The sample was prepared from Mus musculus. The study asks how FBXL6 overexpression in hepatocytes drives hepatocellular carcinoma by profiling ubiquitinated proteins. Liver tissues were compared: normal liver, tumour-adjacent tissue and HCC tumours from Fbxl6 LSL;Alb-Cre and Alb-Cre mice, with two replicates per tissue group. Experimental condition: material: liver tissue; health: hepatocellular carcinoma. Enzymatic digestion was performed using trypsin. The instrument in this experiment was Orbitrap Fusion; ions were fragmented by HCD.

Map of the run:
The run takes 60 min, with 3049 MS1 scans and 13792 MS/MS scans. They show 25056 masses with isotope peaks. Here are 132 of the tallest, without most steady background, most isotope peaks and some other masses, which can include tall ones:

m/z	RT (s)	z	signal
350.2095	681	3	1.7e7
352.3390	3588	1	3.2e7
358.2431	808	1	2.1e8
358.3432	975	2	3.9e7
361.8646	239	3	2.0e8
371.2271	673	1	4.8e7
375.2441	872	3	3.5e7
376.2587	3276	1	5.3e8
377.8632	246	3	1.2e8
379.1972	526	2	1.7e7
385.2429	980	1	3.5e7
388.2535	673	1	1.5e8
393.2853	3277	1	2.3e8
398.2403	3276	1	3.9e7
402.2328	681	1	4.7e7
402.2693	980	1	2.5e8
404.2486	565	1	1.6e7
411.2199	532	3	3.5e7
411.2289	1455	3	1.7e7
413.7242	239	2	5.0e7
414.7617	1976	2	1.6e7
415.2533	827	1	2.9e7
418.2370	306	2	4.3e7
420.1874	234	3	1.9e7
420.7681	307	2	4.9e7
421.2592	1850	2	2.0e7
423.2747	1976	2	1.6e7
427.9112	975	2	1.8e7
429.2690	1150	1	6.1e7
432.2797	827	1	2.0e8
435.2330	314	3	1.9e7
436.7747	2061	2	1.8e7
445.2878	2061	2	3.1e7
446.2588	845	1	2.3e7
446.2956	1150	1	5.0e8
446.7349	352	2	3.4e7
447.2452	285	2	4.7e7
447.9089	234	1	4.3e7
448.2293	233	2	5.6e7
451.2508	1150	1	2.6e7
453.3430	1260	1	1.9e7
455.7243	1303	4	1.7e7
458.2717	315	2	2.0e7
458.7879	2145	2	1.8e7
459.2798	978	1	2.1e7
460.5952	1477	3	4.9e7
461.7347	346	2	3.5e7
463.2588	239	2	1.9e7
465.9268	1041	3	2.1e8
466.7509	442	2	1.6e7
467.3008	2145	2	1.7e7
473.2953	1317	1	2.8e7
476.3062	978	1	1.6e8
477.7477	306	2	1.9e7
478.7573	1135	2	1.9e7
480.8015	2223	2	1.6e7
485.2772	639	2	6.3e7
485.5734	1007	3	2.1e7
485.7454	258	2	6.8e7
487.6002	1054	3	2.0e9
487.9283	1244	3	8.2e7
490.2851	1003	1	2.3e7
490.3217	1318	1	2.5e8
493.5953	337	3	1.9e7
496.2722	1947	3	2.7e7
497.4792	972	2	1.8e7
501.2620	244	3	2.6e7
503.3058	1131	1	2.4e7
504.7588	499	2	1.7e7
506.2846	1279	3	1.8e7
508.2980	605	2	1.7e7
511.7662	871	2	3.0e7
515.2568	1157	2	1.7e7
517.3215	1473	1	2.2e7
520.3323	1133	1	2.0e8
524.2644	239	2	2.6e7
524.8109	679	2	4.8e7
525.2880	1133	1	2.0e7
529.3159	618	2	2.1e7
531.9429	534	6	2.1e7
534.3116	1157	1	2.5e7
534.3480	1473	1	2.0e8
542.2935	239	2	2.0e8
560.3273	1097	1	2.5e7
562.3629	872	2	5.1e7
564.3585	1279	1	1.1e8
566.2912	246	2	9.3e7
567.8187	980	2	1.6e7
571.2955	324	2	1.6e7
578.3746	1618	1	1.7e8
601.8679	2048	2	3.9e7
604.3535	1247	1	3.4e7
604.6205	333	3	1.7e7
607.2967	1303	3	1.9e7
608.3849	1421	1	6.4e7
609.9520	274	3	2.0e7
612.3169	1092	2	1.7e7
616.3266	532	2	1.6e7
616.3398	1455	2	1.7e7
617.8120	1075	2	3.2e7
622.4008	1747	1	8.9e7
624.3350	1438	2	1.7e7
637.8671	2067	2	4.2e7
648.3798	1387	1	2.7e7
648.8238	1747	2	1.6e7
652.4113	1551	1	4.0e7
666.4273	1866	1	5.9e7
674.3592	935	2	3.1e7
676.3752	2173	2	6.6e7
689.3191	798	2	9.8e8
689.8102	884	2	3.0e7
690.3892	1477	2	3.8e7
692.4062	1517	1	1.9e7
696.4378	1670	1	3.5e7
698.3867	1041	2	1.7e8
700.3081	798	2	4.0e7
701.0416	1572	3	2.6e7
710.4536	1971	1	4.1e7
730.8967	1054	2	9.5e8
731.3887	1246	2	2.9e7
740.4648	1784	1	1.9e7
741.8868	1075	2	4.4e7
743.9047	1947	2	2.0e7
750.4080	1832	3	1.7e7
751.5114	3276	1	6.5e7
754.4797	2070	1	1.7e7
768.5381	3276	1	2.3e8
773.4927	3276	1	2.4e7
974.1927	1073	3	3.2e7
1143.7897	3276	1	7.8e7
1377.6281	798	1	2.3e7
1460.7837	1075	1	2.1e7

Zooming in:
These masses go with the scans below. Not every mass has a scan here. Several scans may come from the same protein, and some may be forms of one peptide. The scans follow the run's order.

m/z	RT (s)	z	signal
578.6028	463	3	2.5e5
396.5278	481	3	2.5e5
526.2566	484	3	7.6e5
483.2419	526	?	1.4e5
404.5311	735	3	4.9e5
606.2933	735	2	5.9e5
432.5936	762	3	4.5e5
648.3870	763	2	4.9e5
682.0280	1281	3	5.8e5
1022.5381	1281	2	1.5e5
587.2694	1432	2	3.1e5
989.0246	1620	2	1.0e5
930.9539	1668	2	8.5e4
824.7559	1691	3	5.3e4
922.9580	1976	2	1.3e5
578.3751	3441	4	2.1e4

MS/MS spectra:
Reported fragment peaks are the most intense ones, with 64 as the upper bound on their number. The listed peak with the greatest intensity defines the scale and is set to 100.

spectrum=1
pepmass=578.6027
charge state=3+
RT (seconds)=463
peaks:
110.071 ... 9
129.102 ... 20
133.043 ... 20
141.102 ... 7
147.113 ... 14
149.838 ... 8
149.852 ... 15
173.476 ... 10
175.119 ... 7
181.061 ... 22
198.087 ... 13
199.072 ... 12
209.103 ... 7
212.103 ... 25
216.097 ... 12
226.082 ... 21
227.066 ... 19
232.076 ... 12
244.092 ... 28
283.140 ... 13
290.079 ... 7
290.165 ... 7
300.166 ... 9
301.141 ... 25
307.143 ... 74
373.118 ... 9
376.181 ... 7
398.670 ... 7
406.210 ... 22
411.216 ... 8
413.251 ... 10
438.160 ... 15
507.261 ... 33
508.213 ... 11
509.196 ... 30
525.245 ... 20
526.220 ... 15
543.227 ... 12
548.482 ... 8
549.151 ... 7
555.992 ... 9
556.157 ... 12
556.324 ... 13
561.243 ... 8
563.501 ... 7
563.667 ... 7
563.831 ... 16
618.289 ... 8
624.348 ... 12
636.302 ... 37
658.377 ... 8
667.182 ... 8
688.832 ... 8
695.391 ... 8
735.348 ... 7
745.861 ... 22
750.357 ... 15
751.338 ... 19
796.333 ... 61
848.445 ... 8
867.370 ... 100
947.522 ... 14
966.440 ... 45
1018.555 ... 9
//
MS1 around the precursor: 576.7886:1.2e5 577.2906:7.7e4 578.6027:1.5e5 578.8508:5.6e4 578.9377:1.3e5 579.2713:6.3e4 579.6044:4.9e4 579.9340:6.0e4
Peaks accounted for: 129.102 y1-H2O; 133.043 immonium C(cam); 147.113 y1; 212.103 internal-PN; 216.097 a2; 226.082 b2-H2O; 227.066 b2-NH3; 232.076 internal-AC(+57.02); 244.092 b2; 283.140 internal-PNA; 290.079 internal-C(+57.02)E; 307.143 y2; 398.670 y6++; 406.210 y3; 413.251 internal-AK(+114.04)V; 438.160 b4-NH3; 507.261 y4; 508.213 b5-H2O; 509.196 b5-NH3; 526.220 b5; 618.289 y5-H2O; 624.348 internal-PNAK(+114.04)V; 636.302 y5; 745.861 y12++; 750.357 b6-H2O; 751.338 b6-NH3; 796.333 y6; 867.370 y7; 966.440 y8
ID: QDPNAK(+114.04)VAC(+57.02)ETVC(+57.02)K, 99%
Protein: S-adenosylmethionine synthase isoform type-1 (Mat1a, Q91X83)

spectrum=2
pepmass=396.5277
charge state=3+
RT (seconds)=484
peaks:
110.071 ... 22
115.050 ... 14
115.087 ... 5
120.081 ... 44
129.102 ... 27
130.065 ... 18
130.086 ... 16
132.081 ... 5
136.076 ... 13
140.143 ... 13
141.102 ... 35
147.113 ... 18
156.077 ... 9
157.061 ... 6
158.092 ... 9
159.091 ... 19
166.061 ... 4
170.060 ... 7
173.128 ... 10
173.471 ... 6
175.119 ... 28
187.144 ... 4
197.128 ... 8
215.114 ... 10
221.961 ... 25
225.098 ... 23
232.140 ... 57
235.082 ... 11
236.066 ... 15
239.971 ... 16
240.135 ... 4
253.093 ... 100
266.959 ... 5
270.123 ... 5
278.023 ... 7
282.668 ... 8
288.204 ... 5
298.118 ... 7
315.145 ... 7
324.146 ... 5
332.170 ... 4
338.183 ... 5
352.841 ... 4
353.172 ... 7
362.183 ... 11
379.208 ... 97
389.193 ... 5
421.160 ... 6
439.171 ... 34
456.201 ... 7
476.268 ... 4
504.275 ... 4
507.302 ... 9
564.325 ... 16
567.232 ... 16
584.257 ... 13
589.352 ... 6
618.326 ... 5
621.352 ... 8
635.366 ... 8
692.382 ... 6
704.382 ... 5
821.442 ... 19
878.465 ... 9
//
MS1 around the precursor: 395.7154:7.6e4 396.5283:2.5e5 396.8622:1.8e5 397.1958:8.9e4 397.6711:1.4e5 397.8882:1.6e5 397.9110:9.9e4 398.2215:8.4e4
Peaks accounted for: 110.071 immonium H; 120.081 immonium F; 158.092 y1-NH3; 159.091 immonium W; 175.119 y1; 215.114 y2-NH3; 225.098 a2; 232.140 y2; 235.082 b2-H2O; 253.093 b2; 315.145 internal-WQ; 324.146 internal-HW; 362.183 y3-NH3; 379.208 y3; 421.160 b3-H2O; 439.171 b3; 567.232 b4; 621.352 y4
ID: DHWQK(+114.04)FGR, 99%
Protein: Phosphoglucomutase-1 (Pgm1, Q9D0F9)

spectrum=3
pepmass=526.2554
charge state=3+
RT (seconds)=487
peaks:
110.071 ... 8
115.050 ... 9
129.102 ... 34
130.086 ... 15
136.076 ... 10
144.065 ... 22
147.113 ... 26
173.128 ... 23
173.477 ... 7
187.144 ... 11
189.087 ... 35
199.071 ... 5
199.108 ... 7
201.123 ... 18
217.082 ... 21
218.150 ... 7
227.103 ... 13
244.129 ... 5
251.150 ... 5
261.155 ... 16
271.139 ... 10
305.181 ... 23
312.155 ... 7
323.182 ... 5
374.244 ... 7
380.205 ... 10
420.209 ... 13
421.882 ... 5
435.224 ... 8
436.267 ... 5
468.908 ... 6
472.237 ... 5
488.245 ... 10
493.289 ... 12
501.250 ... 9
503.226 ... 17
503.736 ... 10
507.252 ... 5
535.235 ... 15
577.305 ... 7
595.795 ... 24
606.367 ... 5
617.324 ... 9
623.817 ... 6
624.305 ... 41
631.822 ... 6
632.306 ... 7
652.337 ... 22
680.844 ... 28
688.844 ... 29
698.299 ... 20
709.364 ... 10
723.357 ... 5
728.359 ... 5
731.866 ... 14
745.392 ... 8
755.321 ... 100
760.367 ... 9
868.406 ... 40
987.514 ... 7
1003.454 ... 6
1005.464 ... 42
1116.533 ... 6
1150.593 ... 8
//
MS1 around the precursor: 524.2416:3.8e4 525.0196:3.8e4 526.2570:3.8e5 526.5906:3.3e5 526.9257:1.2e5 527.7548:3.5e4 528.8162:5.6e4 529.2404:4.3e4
Peaks accounted for: 110.071 immonium H; 129.102 y1-H2O; 130.086 y1-NH3; 136.076 immonium Y; 147.113 y1; 189.087 a2; 199.071 b2-H2O; 201.123 y2-NH3; 217.082 b2; 218.150 y2; 251.150 internal-HI; 305.181 y3; 312.155 b3-H2O; 380.205 internal-K(+114.04)H; 420.209 y4; 493.289 internal-IK(+114.04)H; 535.235 y5; 624.305 y10++; 680.844 y11++; 698.299 y6; 709.364 b5; 755.321 y7; 868.406 y8; 1005.464 y9
ID: DTIK(+114.04)HIGYDDSAK, 90%
Protein: S-adenosylmethionine synthase isoform type-1 (Mat1a, Q91X83)

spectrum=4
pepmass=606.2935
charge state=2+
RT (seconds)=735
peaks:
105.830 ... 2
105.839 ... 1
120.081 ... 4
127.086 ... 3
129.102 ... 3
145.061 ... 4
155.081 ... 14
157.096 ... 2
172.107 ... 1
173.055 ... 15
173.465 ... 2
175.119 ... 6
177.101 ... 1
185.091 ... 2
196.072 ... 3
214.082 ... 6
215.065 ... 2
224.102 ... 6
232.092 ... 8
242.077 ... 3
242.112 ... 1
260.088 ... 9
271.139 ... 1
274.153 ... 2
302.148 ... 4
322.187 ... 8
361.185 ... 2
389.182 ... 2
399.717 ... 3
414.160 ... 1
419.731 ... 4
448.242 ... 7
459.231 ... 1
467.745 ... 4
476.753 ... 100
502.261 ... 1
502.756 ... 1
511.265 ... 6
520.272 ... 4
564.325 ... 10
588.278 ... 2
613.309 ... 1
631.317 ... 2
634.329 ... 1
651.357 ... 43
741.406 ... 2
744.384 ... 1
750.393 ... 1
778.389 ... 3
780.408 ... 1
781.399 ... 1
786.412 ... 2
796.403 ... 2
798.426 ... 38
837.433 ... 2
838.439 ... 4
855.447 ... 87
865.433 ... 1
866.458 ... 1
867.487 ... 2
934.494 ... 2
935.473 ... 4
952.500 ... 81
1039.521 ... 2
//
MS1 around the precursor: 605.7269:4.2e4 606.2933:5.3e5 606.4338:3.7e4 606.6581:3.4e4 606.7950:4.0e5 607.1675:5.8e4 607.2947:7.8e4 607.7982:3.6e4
Peaks accounted for: 120.081 immonium F; 127.086 internal-PG-CO; 145.061 a2; 155.081 internal-PG; 157.096 internal-SP-CO; 173.055 b2; 175.119 y1; 185.091 internal-SP; 224.102 internal-GSP-H2O; 232.092 a3; 242.077 b3-H2O; 242.112 internal-GSP; 260.088 b3; 302.148 internal-PGF; 322.187 y2; 389.182 internal-SPGF; 399.717 y5++; 414.160 b5; 467.745 y7-H2O++; 476.753 y7++; 511.265 y8-H2O++; 520.272 y8++; 564.325 y3; 631.317 internal-PGFSK(+114.04); 634.329 y4-NH3; 651.357 y4; 778.389 internal-PGFSK(+114.04)F; 780.408 y5-H2O; 781.399 y5-NH3; 798.426 y5; 837.433 y6-H2O; 855.447 y6; 934.494 y7-H2O; 935.473 y7-NH3; 952.500 y7
ID: DGSPGFSK(+114.04)FR, 99%
Protein: Glycine N-methyltransferase (Gnmt, Q9QXF8)

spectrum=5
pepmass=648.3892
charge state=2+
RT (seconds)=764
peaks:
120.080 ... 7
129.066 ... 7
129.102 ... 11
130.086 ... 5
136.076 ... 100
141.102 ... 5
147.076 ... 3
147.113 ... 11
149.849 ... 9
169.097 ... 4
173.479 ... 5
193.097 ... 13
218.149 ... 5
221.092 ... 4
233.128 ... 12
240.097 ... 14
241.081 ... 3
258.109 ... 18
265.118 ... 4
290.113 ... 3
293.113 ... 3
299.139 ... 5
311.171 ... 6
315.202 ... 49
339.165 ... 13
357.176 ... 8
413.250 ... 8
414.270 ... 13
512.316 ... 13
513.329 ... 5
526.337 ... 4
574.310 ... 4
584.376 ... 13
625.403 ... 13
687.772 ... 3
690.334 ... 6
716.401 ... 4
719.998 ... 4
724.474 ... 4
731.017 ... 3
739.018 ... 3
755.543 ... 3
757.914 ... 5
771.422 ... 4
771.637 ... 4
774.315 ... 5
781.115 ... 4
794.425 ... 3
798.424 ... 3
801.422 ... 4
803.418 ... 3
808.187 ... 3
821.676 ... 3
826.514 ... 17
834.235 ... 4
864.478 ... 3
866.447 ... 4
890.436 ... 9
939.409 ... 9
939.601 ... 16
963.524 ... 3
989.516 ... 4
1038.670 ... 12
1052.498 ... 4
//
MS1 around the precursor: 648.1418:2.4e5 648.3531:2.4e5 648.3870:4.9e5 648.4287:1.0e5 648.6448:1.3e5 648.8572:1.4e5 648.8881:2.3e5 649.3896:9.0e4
Peaks accounted for: 129.102 y1-H2O; 130.086 y1-NH3; 147.113 y1; 218.149 y2; 240.097 b2-H2O; 241.081 b2-NH3; 258.109 b2; 315.202 y3; 339.165 b3-H2O; 357.176 b3; 413.250 internal-K(+114.04)AV; 414.270 y4; 512.316 internal-K(+114.04)AVV; 526.337 internal-VIK(+114.04)A; 584.376 y6; 826.514 y7; 939.601 y8; 1038.670 y9
ID: EQVIK(+114.04)AVVPAK, 99%
Protein: S-adenosylmethionine synthase isoform type-1 (Mat1a, Q91X83)

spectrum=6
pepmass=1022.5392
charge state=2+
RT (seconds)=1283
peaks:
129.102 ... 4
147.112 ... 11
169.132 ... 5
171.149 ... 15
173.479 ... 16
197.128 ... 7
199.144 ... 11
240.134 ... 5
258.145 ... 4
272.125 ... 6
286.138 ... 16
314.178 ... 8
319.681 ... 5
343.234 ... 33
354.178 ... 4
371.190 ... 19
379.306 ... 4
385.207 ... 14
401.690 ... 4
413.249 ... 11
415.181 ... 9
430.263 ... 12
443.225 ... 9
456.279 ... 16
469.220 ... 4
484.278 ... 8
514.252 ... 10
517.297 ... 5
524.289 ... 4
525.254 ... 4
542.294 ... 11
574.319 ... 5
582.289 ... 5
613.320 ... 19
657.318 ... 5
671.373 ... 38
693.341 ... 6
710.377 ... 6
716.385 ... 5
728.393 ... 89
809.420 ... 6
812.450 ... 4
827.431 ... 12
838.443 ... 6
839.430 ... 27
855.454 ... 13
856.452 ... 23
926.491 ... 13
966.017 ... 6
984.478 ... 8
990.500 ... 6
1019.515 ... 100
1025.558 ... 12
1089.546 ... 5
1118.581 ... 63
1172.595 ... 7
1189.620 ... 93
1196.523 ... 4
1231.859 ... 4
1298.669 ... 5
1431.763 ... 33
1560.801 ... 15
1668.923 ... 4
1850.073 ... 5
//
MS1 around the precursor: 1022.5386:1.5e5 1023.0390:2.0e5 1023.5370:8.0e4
Peaks accounted for: 129.102 y1-H2O; 147.112 y1; 169.132 internal-PV-CO; 171.149 a2; 197.128 internal-PV; 199.144 b2; 272.125 internal-VDG; 286.138 internal-DGL; 343.234 y3; 371.190 b4; 385.207 internal-VDGL; 413.249 internal-K(+114.04)AV; 415.181 internal-DGLE; 430.263 y4; 443.225 internal-EK(+114.04)A; 456.279 a5; 484.278 b5; 517.297 y5; 542.294 internal-GLEK(+114.04); 574.319 y6; 613.320 b6; 671.373 y7; 710.377 y8-H2O; 716.385 y13++; 728.393 y8; 839.430 y9-NH3; 855.454 b7; 856.452 y9; 926.491 b8; 1019.515 y10; 1025.558 b9; 1118.581 y11; 1172.595 y12-NH3; 1189.620 y12; 1298.669 b11-H2O; 1431.763 y13; 1560.801 y14
ID: VVDGLEK(+114.04)AVYQGPGSSPVK, 99%
Protein: Catechol O-methyltransferase (Comt, O88587)

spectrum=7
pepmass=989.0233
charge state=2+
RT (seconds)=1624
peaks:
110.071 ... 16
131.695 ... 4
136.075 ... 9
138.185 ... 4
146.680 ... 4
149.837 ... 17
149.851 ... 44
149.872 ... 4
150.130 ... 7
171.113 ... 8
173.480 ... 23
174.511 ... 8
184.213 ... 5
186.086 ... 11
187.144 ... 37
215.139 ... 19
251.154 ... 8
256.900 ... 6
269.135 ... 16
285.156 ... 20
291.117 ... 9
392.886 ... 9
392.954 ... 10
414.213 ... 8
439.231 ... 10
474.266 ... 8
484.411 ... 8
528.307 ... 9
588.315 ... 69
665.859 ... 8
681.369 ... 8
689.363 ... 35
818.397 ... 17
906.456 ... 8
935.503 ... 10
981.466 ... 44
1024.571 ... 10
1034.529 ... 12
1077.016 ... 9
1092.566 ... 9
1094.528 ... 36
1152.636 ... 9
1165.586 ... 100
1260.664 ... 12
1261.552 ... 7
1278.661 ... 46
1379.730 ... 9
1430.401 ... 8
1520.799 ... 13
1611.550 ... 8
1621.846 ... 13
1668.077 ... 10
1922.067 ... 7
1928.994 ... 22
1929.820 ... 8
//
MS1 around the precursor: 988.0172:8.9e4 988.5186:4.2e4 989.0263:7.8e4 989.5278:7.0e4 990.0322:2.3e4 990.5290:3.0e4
Peaks accounted for: 136.075 immonium Y; 171.113 b2; 186.086 internal-AN; 285.156 b3; 439.231 b5-H2O; 588.315 y5; 681.369 b6-H2O; 689.363 y6; 818.397 y7; 981.466 y8; 1165.586 y10; 1260.664 y11-H2O; 1278.661 y11; 1520.799 y12; 1621.846 y13
ID: VANATK(+114.04)IALYETPTGWK, 99%
Protein: Phosphoglucomutase-1 (Pgm1, Q9D0F9)

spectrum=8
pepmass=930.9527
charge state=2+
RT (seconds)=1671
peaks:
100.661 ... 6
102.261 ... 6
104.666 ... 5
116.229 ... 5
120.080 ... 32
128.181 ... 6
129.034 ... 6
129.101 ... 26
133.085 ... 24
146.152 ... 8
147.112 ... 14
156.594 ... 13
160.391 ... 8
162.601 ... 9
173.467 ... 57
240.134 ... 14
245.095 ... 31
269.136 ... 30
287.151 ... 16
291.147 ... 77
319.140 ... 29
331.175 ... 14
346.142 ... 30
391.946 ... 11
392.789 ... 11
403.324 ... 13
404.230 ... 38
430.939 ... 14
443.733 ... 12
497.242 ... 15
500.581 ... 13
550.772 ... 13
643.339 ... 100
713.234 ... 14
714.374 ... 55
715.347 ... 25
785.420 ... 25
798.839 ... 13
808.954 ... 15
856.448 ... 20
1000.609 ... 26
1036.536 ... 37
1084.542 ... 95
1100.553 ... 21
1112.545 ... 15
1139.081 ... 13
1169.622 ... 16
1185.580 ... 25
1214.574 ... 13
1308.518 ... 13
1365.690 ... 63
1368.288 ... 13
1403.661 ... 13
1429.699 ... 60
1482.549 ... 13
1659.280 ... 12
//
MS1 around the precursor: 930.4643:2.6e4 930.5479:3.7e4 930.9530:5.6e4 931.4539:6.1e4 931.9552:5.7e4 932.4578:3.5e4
Peaks accounted for: 120.080 immonium F; 129.101 y1-H2O; 147.112 y1; 240.134 internal-AAP; 291.147 a4; 319.140 b4; 346.142 internal-PM(+15.99)T; 643.339 y6; 714.374 y7; 715.347 y14++; 785.420 y8; 856.448 y9; 1084.542 y11; 1185.580 y12; 1429.699 y14
ID: GGGFLPM(+15.99)TPMAAAPEGNVK, 98%
Protein: Inositol 1,4,5-trisphosphate-gated calcium channel ITPR1 (Itpr1, P11881)

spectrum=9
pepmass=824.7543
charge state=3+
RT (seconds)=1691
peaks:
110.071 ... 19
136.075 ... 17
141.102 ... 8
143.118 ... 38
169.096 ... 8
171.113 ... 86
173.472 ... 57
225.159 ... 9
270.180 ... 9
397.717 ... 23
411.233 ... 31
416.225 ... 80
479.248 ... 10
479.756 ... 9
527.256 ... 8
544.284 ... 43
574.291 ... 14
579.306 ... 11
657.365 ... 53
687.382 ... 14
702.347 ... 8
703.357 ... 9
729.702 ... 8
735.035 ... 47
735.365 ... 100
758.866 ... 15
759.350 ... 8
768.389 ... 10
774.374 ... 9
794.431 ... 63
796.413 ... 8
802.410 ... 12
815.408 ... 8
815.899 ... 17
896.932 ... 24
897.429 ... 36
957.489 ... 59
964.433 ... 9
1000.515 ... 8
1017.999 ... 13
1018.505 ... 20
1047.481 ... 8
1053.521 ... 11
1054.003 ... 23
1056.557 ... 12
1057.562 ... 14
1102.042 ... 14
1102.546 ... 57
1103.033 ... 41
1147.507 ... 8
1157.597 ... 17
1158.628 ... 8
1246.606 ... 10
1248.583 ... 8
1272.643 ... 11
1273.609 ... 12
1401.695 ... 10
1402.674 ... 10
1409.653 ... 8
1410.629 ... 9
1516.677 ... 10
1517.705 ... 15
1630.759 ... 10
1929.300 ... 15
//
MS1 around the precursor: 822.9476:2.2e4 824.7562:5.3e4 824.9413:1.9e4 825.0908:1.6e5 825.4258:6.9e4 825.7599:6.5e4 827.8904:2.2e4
Peaks accounted for: 110.071 immonium H; 136.075 immonium Y; 141.102 internal-PA-CO; 143.118 a2; 169.096 internal-PA; 171.113 b2; 270.180 b3; 397.717 y7++; 411.233 internal-PAK(+114.04); 416.225 y4; 479.248 y8++; 527.256 y5-NH3; 544.284 y5; 579.306 y10++; 657.365 y6; 687.382 internal-PAK(+114.04)YL; 735.035 y18+++; 735.365 y18+++ M+1; 758.866 y13++; 794.431 y7; 802.410 internal-PAK(+114.04)YLD; 815.408 y14++; 896.932 y15++; 897.429 y15++ M+1; 957.489 y8; 1017.999 y16++; 1018.505 y16++ M+1; 1053.521 y17++; 1056.557 y9; 1057.562 y9 M+1; 1102.042 y18++; 1157.597 y10; 1272.643 y11; 1401.695 y12; 1516.677 y13
ID: AVVPAK(+114.04)YLDEDTVYHLQPSGR, 99%
Protein: S-adenosylmethionine synthase isoform type-1 (Mat1a, Q91X83)

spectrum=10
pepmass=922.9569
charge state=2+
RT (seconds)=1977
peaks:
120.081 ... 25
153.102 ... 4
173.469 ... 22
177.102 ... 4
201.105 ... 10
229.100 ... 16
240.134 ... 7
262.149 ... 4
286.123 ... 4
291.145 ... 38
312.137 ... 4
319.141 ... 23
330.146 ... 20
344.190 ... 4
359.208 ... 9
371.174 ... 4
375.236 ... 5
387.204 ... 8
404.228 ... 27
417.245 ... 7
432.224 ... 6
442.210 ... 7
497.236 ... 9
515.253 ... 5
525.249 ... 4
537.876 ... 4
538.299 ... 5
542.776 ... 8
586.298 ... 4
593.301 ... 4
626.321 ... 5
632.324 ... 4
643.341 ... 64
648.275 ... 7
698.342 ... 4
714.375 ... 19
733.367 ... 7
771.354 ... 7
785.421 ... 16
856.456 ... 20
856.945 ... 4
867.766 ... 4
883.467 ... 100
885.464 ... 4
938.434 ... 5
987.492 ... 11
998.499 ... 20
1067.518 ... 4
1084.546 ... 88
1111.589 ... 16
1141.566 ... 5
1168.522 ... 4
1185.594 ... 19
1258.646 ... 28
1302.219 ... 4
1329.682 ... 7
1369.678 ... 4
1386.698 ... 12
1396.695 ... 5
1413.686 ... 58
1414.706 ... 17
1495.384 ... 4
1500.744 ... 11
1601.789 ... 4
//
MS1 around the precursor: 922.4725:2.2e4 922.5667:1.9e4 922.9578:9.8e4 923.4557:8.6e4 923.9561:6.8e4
Compared with scan 8, this peptide measures about 15.99 Da lighter. Shared peaks include scan 8's b4, y6, y7, y8, y9, y11 and y12. Moved by the same mass: that scan's y14 to 1413.686.
Peaks accounted for: 120.081 immonium F; 201.105 internal-PM-CO; 229.100 internal-PM; 240.134 internal-AAP; 291.145 a4; 312.137 internal-PMT-H2O; 319.141 b4; 330.146 internal-PMT; 371.174 internal-PMAA; 404.228 a5; 417.245 y4; 432.224 b5; 442.210 internal-PMAAA; 497.236 internal-PEGNV; 542.776 y11++; 593.301 y12++; 643.341 y6; 698.342 y14-H2O++; 714.375 y7; 785.421 y8; 856.456 y9; 987.492 y10; 1067.518 y11-NH3; 1084.546 y11; 1185.594 y12; 1413.686 y14
ID: GGGFLPMTPMAAAPEGNVK, 99%
Protein: Inositol 1,4,5-trisphosphate-gated calcium channel ITPR1 (Itpr1, P11881)

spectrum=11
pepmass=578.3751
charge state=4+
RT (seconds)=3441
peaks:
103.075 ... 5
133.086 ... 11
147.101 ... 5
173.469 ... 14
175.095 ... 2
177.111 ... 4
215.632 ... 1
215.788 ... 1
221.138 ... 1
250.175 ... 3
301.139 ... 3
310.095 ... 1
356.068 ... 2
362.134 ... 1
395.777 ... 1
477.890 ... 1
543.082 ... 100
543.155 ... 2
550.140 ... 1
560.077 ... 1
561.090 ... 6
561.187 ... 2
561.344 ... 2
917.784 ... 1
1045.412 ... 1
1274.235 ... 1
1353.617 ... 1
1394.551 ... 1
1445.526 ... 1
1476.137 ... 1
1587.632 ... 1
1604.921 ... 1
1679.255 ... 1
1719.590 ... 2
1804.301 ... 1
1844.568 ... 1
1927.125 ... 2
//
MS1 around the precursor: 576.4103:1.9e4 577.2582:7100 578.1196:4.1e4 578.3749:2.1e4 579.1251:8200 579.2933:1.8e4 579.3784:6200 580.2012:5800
Peaks accounted for: no ion series assigned
ID: none found

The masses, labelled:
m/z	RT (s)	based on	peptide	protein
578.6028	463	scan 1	QDPNAK(+114.04)VAC(+57.02)ETVC(+57.02)K	Mat1a
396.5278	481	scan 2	DHWQK(+114.04)FGR	Pgm1
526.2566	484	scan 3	DTIK(+114.04)HIGYDDSAK	Mat1a
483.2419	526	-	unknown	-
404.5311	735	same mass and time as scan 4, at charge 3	DGSPGFSK(+114.04)FR	Gnmt
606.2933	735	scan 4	DGSPGFSK(+114.04)FR	Gnmt
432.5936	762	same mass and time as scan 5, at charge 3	EQVIK(+114.04)AVVPAK	Mat1a
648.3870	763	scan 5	EQVIK(+114.04)AVVPAK	Mat1a
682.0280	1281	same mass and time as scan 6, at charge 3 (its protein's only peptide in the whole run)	VVDGLEK(+114.04)AVYQGPGSSPVK	Comt (rests on one peptide)
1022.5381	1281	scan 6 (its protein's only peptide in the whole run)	VVDGLEK(+114.04)AVYQGPGSSPVK	Comt (rests on one peptide)
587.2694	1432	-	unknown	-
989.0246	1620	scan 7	VANATK(+114.04)IALYETPTGWK	Pgm1
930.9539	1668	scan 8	GGGFLPM(+15.99)TPMAAAPEGNVK	Itpr1
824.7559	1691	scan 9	AVVPAK(+114.04)YLDEDTVYHLQPSGR	Mat1a
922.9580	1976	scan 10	GGGFLPMTPMAAAPEGNVK	Itpr1
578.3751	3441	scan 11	unknown	-

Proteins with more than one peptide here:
- Scans 1, 3, 5 and 9: 4 peptides of S-adenosylmethionine synthase isoform type-1 (Mat1a, Q91X83). These scans cover residues 49-62, 86-98 and 225-250 of its 396 residues.
- Scans 2 and 7: 2 peptides of Phosphoglucomutase-1 (Pgm1, Q9D0F9). These scans cover residues 344-360 and 415-422 of its 562 residues.